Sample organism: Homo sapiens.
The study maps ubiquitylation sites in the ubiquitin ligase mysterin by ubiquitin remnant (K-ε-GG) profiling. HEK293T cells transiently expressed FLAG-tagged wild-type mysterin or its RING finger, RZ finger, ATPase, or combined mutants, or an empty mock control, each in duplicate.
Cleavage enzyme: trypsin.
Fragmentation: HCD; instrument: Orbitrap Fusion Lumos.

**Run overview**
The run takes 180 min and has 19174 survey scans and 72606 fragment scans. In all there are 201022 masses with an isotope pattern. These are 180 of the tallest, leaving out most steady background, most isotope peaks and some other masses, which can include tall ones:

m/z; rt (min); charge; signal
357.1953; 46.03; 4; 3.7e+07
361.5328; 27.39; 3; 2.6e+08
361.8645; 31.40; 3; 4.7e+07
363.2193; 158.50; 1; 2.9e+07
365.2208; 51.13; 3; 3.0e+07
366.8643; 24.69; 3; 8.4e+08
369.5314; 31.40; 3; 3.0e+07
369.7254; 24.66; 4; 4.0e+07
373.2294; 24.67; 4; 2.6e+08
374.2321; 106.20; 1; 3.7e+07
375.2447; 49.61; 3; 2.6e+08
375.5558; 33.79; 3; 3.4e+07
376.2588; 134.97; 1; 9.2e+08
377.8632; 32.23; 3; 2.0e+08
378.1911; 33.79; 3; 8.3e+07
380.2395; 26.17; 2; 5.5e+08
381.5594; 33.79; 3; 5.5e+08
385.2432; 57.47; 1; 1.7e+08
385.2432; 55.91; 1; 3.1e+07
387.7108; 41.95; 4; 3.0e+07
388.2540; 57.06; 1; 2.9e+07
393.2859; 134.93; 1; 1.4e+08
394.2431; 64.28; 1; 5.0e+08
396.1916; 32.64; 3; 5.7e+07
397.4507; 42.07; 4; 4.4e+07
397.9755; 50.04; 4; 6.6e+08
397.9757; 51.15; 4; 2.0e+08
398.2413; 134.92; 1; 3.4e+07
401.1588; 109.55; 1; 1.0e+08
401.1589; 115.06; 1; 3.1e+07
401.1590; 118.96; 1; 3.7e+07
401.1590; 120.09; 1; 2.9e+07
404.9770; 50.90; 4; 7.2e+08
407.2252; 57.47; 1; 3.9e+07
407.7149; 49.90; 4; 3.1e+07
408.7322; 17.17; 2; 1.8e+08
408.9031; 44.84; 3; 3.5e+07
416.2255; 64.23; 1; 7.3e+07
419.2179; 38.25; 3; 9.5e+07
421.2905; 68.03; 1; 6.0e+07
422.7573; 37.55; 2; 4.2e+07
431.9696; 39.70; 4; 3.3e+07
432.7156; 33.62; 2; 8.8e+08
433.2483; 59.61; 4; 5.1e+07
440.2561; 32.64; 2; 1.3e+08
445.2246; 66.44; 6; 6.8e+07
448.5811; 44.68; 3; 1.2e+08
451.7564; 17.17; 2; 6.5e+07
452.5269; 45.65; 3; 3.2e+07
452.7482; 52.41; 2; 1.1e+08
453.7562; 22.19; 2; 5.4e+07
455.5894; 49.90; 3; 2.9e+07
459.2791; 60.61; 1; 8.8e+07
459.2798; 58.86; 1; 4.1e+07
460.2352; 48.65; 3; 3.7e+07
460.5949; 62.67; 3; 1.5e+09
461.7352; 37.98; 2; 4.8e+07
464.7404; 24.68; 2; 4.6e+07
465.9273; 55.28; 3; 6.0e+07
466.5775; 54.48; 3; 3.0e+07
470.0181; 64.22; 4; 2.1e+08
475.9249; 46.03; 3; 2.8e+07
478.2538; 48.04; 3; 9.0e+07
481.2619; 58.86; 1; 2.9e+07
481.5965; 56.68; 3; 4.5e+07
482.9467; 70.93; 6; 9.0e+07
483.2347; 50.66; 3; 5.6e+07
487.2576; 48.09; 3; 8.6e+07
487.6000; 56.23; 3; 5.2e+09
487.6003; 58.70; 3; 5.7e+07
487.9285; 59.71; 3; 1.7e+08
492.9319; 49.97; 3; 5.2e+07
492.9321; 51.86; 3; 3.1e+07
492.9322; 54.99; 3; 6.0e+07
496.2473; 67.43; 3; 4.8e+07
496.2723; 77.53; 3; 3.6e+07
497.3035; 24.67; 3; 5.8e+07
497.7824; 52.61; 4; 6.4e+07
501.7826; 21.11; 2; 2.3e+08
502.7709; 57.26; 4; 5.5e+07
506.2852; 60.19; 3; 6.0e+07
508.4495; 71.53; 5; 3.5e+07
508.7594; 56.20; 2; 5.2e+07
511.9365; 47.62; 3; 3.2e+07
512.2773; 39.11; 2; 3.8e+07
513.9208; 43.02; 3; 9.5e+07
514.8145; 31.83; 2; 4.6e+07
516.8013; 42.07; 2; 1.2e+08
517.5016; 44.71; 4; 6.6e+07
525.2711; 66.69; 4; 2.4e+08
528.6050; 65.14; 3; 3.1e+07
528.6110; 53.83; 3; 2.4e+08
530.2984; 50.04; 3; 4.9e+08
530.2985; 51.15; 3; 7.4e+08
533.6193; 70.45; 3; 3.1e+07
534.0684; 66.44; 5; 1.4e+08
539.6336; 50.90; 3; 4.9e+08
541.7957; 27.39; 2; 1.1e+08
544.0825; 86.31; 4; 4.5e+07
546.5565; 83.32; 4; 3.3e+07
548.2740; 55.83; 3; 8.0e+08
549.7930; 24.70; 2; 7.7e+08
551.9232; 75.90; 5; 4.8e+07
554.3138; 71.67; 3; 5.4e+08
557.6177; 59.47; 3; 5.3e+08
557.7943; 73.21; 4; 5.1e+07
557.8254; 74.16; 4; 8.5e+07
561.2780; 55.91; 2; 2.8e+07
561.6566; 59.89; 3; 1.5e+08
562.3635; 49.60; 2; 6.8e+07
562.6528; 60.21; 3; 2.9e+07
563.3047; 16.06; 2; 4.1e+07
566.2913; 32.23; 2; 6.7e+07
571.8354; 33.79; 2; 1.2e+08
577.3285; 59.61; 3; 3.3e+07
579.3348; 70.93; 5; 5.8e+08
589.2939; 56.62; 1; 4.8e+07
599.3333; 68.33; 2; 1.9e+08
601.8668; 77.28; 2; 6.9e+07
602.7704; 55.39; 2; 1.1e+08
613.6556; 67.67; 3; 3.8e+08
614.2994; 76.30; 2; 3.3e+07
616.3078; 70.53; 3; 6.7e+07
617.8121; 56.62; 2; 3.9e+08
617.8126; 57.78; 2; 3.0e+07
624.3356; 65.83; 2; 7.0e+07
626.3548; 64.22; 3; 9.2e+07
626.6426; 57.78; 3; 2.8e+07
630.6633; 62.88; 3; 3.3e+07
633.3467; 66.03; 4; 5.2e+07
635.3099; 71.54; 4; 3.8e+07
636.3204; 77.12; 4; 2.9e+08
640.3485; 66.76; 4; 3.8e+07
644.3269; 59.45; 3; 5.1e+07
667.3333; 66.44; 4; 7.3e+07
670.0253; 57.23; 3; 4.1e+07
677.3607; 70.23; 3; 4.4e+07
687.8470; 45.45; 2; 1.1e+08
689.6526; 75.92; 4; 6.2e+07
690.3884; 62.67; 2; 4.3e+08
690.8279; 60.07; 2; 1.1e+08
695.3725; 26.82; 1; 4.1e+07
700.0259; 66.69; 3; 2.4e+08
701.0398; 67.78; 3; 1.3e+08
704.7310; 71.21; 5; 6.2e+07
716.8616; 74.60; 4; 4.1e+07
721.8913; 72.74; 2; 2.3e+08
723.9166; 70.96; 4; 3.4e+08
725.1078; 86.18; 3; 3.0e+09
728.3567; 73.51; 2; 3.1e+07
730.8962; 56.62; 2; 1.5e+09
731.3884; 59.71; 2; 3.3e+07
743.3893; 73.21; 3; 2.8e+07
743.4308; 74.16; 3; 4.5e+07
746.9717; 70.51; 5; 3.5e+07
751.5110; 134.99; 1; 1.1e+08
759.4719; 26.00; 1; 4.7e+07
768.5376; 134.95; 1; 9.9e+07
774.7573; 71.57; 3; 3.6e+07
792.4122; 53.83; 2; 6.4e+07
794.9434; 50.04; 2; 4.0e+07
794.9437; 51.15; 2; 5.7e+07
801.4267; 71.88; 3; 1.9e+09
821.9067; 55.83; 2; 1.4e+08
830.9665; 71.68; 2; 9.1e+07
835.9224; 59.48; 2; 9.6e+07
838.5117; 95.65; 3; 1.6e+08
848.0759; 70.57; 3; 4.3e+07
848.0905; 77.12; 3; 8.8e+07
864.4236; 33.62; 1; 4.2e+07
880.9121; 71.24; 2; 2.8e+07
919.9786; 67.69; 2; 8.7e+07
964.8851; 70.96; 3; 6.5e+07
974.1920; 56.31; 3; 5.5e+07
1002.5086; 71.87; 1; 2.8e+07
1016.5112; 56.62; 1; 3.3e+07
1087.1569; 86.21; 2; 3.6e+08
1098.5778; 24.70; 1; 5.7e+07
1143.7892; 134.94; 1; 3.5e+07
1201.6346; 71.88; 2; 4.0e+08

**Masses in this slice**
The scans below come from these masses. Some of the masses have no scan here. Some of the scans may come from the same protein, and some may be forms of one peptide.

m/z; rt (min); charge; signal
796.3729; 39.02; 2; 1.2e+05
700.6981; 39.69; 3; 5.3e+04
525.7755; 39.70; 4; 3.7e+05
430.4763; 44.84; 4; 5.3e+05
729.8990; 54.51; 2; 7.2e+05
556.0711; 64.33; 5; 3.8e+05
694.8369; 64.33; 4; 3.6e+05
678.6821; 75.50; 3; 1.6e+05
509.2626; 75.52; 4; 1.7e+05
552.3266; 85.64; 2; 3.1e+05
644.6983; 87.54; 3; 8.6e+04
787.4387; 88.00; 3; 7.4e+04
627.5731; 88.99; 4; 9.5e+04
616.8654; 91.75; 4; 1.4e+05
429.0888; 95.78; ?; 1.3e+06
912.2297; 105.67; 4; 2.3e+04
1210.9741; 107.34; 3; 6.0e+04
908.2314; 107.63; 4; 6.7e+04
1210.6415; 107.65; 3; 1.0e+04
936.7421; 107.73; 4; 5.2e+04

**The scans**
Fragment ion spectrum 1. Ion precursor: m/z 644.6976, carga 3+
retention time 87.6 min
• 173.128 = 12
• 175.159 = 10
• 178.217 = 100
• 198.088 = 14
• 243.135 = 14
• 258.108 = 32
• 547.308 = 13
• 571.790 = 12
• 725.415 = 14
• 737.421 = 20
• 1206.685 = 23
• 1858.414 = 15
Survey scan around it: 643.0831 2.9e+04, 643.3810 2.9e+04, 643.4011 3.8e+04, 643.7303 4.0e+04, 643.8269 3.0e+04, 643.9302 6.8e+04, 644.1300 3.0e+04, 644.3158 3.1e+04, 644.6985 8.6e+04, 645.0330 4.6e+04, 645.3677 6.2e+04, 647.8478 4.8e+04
Possible peptides:
- AGEIIEIINK(+114.04)AGFTITK, 90%
Source protein: Nucleoside diphosphate kinase homolog 7 (NME7, Q9Y5B8)
Fragment annotation: 258.11 (b3) | 547.31 (y9^2) | 737.42 (y7) | 1206.69 (y10)

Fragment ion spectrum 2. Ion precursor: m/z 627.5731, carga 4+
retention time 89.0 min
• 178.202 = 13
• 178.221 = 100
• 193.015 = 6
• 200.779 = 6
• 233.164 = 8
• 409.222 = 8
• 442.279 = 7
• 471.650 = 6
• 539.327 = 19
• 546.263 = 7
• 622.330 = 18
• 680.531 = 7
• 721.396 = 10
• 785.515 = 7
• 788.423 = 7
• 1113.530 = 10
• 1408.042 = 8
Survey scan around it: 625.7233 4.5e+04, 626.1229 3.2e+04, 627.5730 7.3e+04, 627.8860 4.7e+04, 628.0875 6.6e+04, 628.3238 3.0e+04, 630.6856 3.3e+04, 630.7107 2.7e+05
Possible peptides:
- YDNLHLEDLFIGNK(+114.04)VNVFSR, 60%
Source protein: Nucleoside diphosphate kinase homolog 7 (NME7, Q9Y5B8), if the peptide is right
Fragment annotation: 409.22 (y3) | 622.33 (y5) | 721.40 (y6) | 1113.53 (b9)

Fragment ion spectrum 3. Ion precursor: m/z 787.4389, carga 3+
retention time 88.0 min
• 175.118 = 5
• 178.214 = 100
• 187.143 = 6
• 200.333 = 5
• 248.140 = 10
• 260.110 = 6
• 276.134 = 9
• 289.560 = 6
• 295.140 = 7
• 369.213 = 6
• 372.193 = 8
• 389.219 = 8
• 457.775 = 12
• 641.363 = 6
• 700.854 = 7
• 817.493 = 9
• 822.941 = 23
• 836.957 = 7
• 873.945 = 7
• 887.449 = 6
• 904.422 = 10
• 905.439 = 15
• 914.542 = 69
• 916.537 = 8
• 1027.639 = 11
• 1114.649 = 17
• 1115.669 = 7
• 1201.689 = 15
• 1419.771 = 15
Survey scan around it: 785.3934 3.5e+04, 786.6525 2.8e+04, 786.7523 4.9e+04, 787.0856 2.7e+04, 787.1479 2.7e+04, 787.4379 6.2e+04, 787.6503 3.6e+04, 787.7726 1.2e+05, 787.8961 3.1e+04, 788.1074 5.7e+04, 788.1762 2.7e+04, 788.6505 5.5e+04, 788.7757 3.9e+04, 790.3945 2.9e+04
Possible peptides:
- QFILLTPQSMSSLPSSK(+114.04)LIR, 99%
Source protein: Structural maintenance of chromosomes protein 6 (SMC6, Q96SB8)
Fragment annotation: 175.12 (y1) | 248.14 (a2) | 276.13 (b2) | 372.19 (b3-NH3) | 389.22 (b3) | 457.78 (y7^2) | 817.49 (y6) | 822.94 (y14^2) | 914.54 (y7) | 1114.65 (y9) | 1201.69 (y10) | 1419.77 (y12)

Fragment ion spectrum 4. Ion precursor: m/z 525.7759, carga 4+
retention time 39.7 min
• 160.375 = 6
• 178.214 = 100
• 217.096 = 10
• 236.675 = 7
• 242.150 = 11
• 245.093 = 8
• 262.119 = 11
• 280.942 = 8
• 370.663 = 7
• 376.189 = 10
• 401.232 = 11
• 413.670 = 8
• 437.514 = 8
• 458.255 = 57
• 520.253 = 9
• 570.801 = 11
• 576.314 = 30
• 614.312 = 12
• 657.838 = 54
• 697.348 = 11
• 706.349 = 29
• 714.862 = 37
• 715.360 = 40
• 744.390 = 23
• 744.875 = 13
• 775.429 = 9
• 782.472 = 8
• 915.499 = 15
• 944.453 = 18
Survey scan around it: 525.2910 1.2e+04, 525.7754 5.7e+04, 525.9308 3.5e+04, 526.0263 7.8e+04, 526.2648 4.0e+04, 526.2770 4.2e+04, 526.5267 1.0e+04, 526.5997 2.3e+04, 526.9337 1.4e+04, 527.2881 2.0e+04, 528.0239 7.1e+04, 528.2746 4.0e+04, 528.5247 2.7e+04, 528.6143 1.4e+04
Possible peptides:
- LQASNVTNKNDPK(+114.04)SINSR, 90%
Source protein: RNA-binding protein Raly (RALY, Q9UKM9)
Fragment annotation: 242.15 (b2) | 376.19 (y3) | 458.26 (y7^2) | 576.31 (y5) | 697.35 (b7-NH3) | 744.39 (y12^2) | 915.50 (y7)

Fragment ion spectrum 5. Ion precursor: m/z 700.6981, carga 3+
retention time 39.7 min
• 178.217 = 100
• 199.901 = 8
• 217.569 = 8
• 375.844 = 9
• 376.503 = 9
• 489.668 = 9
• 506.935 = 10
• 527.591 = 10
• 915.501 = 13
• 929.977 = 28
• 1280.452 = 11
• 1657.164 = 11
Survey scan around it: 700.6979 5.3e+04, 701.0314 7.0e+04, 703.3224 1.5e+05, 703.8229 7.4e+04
Possible peptides:
- LQASNVTNKNDPK(+114.04)SINSR, 60%
Source protein: RNA-binding protein Raly (RALY, Q9UKM9), if the peptide is right
Fragment annotation: 915.50 (y7) | 929.98 (y16^2)

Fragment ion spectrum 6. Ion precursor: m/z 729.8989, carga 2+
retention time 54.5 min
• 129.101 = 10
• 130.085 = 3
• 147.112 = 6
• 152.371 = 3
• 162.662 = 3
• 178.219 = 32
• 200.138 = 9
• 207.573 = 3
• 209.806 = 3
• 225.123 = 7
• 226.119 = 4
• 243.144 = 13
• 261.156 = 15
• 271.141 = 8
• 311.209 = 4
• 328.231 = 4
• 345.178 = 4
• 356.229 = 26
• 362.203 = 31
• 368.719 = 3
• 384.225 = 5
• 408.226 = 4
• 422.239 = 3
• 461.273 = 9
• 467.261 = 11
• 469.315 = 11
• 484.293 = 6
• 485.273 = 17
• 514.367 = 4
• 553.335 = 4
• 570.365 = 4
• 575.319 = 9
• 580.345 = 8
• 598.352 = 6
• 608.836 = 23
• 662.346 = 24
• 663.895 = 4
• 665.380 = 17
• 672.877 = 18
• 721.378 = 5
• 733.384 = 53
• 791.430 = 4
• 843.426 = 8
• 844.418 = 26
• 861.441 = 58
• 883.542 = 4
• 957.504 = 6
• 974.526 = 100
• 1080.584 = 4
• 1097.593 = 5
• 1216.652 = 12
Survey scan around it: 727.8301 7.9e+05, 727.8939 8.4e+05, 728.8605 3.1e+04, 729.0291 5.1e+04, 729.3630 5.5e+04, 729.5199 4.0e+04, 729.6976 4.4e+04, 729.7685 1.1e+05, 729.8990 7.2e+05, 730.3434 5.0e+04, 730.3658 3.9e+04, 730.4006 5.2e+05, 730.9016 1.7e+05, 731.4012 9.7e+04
Possible peptides:
- (+42.01)-SLK(+114.04)LQASNVTNK, 99%
Source protein: RNA-binding protein Raly (RALY, Q9UKM9)
Fragment annotation: 129.10 (y1-H2O) | 130.09 (y1-NH3) | 147.11 (y1) | 225.12 (b2-H2O) | 243.14 (y2-H2O) | 261.16 (y2) | 328.23 (LK(+114.04)-CO internal) | 345.18 (y3-NH3) | 356.23 (LK(+114.04) internal) | 362.20 (y3) | 461.27 (y4) | 467.26 (b3-H2O) | 469.32 (LK(+114.04)L internal) | 485.27 (b3) | 570.37 (a4) | 575.32 (y5) | 580.35 (b4-H2O) | 598.35 (b4) | 608.84 (y10^2) | 662.35 (y6) | 665.38 (y11^2) | 733.38 (y7) | 843.43 (y8-H2O) | 844.42 (y8-NH3) | 861.44 (y8) | 957.50 (y9-NH3) | 974.53 (y9) | 1097.59 (b9) | 1216.65 (y10)

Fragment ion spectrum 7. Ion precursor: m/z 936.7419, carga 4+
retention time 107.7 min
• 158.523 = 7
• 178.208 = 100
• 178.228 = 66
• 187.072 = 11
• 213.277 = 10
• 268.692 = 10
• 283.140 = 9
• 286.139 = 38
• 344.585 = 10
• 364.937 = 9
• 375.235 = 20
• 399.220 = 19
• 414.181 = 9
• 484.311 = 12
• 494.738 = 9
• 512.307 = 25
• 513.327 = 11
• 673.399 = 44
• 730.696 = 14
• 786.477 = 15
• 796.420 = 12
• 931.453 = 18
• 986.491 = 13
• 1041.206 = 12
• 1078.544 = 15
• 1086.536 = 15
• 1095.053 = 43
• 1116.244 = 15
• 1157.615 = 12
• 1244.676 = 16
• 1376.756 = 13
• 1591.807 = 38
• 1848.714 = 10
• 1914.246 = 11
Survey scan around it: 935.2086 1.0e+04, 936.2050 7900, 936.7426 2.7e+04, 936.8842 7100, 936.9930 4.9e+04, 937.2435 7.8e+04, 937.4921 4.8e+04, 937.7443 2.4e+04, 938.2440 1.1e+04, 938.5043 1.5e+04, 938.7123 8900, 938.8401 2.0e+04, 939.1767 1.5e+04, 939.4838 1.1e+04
Possible peptides:
- DAVLLLFANK(+114.04)QDLPNAMAISEMTDK(+114.04)LGLQSLR, 35%
Source protein: ADP-ribosylation factor 4 (ARF4, P18085), if the peptide is right
Fragment annotation: 187.07 (b2) | 283.14 (PNA internal) | 286.14 (b3) | 375.24 (y3) | 399.22 (b4) | 414.18 (PNAM internal) | 484.31 (a5) | 512.31 (b5) | 673.40 (y6) | 786.48 (y7) | 796.42 (y13^2) | 1086.54 (y19-NH3^2) | 1095.05 (y19^2) | 1244.68 (y10) | 1591.81 (y13)

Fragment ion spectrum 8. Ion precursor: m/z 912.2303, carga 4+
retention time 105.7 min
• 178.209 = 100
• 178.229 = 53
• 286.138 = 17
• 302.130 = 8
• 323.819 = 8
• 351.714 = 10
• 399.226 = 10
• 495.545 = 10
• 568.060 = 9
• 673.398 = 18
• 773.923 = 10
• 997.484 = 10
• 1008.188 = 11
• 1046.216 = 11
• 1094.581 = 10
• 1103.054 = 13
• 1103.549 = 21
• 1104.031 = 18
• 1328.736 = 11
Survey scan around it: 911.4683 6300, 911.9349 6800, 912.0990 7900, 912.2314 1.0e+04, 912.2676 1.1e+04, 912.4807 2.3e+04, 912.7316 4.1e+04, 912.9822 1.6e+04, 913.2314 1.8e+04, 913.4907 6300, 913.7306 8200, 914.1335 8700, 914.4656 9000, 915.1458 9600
Possible peptides:
- DAVLLLFANKQDLPNAMAISEM(+15.99)TDK(+114.04)LGLQSLR, 30%
- DAVLLLFANKQDLPNAM(+15.99)AISEMTDK(+114.04)LGLQSLR, 30%
The peaks do not settle the modification site.
Source protein: ADP-ribosylation factor 4 (ARF4, P18085), if the peptide is right
Fragment annotation under the best match: 286.14 (b3) | 399.23 (b4) | 673.40 (y6) | 1103.05 (y19^2) | 1103.55 (y19^2+i) | 1328.74 (b12)

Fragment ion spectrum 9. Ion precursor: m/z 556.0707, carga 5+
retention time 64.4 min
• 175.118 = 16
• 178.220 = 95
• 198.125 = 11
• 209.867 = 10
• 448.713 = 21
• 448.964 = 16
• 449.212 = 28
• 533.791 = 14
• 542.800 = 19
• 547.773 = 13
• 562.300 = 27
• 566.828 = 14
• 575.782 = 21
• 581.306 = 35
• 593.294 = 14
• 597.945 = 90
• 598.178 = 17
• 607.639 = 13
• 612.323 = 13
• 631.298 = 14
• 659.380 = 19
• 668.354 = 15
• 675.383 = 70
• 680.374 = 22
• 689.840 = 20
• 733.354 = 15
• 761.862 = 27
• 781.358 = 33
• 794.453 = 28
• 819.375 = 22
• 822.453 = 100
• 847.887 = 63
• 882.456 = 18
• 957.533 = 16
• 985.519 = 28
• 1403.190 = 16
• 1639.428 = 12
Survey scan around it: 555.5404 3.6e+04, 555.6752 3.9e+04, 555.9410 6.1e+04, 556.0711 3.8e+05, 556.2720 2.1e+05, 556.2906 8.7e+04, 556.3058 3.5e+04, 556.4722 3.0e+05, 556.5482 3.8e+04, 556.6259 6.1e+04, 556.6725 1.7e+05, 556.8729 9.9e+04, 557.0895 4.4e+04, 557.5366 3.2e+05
Possible peptides:
- RYELLFYPGDGSVEMHDVK(+114.04)NHR, 99%
Source protein: Nucleoside diphosphate kinase homolog 7 (NME7, Q9Y5B8)
Fragment annotation: 175.12 (y1) | 449.21 (b3) | 562.30 (b4) | 575.78 (y8^2) | 597.95 (y15^3) | 631.30 (y9-H2O^2) | 668.35 (y4) | 675.38 (b5) | 689.84 (y10^2) | 733.35 (y11^2) | 761.86 (y12^2) | 794.45 (a6) | 819.38 (y13^2) | 822.45 (b6) | 847.89 (y14^2) | 882.46 (y6) | 985.52 (b7)

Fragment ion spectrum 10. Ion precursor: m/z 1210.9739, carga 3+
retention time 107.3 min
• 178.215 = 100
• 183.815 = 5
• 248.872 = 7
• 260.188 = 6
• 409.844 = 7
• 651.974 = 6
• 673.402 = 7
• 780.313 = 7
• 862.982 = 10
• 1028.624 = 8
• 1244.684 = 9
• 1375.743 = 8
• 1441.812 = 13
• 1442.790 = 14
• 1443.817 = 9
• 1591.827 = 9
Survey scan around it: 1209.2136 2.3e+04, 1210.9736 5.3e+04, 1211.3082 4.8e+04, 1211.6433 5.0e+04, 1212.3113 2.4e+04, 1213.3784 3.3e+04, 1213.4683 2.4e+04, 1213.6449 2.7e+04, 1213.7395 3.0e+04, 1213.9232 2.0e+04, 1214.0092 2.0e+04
Possible peptides:
- DAVLLLFANKQDLPNAMAISEMTDK(+114.04)LGLQSLR picked at isotope +1, 60%
Source protein: ADP-ribosylation factor 4 (ARF4, P18085), if the peptide is right
Fragment annotation: 673.40 (y6) | 1028.62 (y8) | 1375.74 (y11) | 1441.81 (b13) | 1591.83 (y13)

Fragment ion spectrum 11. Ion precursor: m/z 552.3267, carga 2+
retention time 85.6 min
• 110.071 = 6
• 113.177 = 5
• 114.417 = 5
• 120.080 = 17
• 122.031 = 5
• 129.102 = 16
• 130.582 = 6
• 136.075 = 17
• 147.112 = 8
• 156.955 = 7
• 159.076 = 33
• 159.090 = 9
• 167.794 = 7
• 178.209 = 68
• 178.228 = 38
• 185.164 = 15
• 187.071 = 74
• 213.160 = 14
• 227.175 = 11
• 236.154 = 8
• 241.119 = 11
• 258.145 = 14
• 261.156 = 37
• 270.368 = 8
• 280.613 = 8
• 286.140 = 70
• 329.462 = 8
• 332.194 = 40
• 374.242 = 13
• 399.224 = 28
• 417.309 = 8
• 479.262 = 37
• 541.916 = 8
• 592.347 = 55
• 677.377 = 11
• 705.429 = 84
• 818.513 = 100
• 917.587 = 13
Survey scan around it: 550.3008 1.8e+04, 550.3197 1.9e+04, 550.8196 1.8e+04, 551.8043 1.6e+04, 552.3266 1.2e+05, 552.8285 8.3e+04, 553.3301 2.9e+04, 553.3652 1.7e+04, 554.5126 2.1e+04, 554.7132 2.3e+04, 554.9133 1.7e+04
Possible peptides:
- DAVLLLFANK, 99%
Source protein: ADP-ribosylation factor 4 (ARF4, P18085)
Fragment annotation: 120.08 (imm. F) | 129.10 (y1-H2O) | 147.11 (y1) | 159.08 (a2) | 185.16 (VL-CO internal) | 187.07 (b2) | 213.16 (VL internal) | 227.18 (LL internal) | 258.15 (a3) | 261.16 (y2) | 286.14 (b3) | 332.19 (y3) | 374.24 (LLF internal) | 399.22 (b4) | 479.26 (y4) | 592.35 (y5) | 705.43 (y6) | 818.51 (y7) | 917.59 (y8)

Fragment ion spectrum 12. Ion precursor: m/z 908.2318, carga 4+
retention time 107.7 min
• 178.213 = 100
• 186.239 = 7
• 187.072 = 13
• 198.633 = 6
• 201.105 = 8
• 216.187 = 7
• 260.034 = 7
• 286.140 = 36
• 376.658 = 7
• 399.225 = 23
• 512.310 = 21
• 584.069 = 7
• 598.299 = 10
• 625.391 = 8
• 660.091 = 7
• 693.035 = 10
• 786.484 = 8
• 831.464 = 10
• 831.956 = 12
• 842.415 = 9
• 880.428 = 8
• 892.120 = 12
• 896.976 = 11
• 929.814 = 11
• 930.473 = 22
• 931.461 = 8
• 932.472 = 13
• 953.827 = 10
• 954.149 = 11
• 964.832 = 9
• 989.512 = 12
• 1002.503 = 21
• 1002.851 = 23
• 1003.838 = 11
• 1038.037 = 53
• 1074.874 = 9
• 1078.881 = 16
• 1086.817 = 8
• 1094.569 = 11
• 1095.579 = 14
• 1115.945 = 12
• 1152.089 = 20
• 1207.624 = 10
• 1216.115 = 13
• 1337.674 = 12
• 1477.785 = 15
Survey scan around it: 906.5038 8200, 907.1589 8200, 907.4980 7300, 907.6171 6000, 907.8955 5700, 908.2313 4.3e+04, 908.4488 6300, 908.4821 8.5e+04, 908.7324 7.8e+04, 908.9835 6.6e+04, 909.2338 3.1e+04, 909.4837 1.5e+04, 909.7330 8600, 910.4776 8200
Against scan 11, the neutral mass is about 2526.26 Da heavier. Shared peaks include that scan's b2, b3 and b4.
Possible peptides:
- DAVLLLFANK(+114.04)QDLPNAMAISEMTDKLGLQSLR, 99%
Source protein: ADP-ribosylation factor 4 (ARF4, P18085)
Fragment annotation: 187.07 (b2) | 286.14 (b3) | 399.23 (b4) | 512.31 (b5) | 598.30 (PNAMAI internal) | 625.39 (b6) | 786.48 (y7) | 831.46 (y15^2) | 896.98 (y16^2) | 929.81 (y24^3) | 932.47 (y17^2) | 989.51 (y18^2) | 1002.50 (y26^3) | 1038.04 (y19^2) | 1094.57 (y20^2) | 1152.09 (y21^2) | 1207.62 (y22-NH3^2) | 1216.12 (y22^2) | 1477.79 (y13)

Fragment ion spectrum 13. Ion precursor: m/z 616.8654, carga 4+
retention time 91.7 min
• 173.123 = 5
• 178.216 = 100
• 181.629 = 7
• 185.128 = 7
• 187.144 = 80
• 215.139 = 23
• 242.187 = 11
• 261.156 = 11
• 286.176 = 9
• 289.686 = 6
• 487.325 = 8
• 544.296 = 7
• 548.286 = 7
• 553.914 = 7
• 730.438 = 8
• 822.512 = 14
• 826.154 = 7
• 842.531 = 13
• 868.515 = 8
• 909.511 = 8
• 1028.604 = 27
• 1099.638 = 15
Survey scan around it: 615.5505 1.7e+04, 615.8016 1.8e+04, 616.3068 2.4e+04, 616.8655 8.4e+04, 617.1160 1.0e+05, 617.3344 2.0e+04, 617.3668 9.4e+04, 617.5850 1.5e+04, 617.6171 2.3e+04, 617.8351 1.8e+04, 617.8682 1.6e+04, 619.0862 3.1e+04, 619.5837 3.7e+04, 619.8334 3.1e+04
Possible peptides:
- TLALIKPDAISK(+114.04)AGEIIEIINK, 55%
- TLALIK(+114.04)PDAISKAGEIIEIINK, 30%
The peaks do not settle the modification site.
Source protein: Nucleoside diphosphate kinase homolog 7 (NME7, Q9Y5B8)
Fragment annotation under the best match: 185.13 (LA internal) | 187.14 (a2) | 215.14 (b2) | 242.19 (IK internal) | 261.16 (y2) | 286.18 (b3) | 487.33 (y4) | 842.53 (y7) | 1028.60 (y9) | 1099.64 (y10)

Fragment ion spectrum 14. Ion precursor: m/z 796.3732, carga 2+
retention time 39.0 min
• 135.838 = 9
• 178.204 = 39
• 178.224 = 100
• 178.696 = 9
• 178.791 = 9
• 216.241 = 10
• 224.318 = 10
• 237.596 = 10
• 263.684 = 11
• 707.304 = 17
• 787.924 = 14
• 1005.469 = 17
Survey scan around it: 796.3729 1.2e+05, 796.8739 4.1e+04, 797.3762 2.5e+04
Possible peptides:
- SQEK(+114.04)ANLGENMEK, 60%
Source protein: Cytoskeleton-associated protein 2 (CKAP2, Q8WWK9), if the peptide is right
Fragment annotation: 707.30 (y6) | 1005.47 (y9)

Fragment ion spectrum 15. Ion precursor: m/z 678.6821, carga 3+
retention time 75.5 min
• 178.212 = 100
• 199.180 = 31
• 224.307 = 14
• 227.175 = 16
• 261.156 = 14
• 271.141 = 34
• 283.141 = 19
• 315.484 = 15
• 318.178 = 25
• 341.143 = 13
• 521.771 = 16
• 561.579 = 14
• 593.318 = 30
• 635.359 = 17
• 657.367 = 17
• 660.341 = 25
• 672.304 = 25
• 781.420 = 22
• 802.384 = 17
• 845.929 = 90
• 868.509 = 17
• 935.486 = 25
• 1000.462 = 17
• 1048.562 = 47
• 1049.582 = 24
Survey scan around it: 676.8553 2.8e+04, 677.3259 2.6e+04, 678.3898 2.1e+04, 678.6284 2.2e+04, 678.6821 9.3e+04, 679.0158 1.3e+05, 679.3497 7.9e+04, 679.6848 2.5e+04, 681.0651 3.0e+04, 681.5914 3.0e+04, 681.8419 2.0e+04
Possible peptides:
- TK(+114.04)YDNLHLEDLFIGNK, 99%
Source protein: Nucleoside diphosphate kinase homolog 7 (NME7, Q9Y5B8)
Fragment annotation: 261.16 (y2) | 318.18 (y3) | 593.32 (y10^2) | 802.38 (b12^2) | 845.93 (y14^2) | 935.49 (y8) | 1048.56 (y9)

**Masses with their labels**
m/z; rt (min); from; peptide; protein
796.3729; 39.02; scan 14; SQEK(+114.04)ANLGENMEK (uncertain); CKAP2, if the peptide is right
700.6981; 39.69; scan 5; LQASNVTNKNDPK(+114.04)SINSR (uncertain); RALY, if the peptide is right
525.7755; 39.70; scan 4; LQASNVTNKNDPK(+114.04)SINSR; RALY
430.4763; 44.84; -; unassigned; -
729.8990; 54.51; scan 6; (+42.01)-SLK(+114.04)LQASNVTNK; RALY
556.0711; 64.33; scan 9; RYELLFYPGDGSVEMHDVK(+114.04)NHR; NME7
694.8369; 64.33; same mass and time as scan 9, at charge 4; RYELLFYPGDGSVEMHDVK(+114.04)NHR; NME7
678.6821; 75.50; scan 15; TK(+114.04)YDNLHLEDLFIGNK; NME7
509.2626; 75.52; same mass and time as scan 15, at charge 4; TK(+114.04)YDNLHLEDLFIGNK; NME7
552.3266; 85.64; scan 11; DAVLLLFANK; ARF4
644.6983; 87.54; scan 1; AGEIIEIINK(+114.04)AGFTITK; NME7
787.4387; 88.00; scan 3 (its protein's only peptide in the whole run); QFILLTPQSMSSLPSSK(+114.04)LIR; SMC6 (rests on one peptide)
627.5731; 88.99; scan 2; YDNLHLEDLFIGNK(+114.04)VNVFSR (uncertain); NME7, if the peptide is right
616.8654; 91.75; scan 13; TLALIKPDAISK(+114.04)AGEIIEIINK (site uncertain); NME7
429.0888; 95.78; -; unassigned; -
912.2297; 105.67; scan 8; DAVLLLFANKQDLPNAMAISEM(+15.99)TDK(+114.04)LGLQSLR (only a guess); ARF4, if the peptide is right
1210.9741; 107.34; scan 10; DAVLLLFANKQDLPNAMAISEMTDK(+114.04)LGLQSLR picked at isotope +1 (uncertain); ARF4, if the peptide is right
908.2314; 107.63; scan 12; DAVLLLFANK(+114.04)QDLPNAMAISEMTDKLGLQSLR; ARF4
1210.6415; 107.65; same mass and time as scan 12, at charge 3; DAVLLLFANK(+114.04)QDLPNAMAISEMTDKLGLQSLR; ARF4
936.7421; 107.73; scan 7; DAVLLLFANK(+114.04)QDLPNAMAISEMTDK(+114.04)LGLQSLR (only a guess); ARF4, if the peptide is right

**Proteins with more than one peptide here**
- Scans 1, 9, 13 and 15: 4 peptides of Nucleoside diphosphate kinase homolog 7 (NME7, Q9Y5B8). These scans cover residues 23-44, 50-65 and 94-122 of its 376 residues. Scan 2 may belong here too.
- Scans 4 and 6: 2 peptides of RNA-binding protein Raly (RALY, Q9UKM9). These scans cover residues 2-22 of its 306 residues. Scan 5 may belong here too.
- Scans 11 and 12: 2 peptides of ADP-ribosylation factor 4 (ARF4, P18085). These scans cover residues 118-149 of its 180 residues. Scans 7, 8 and 10 may belong here too.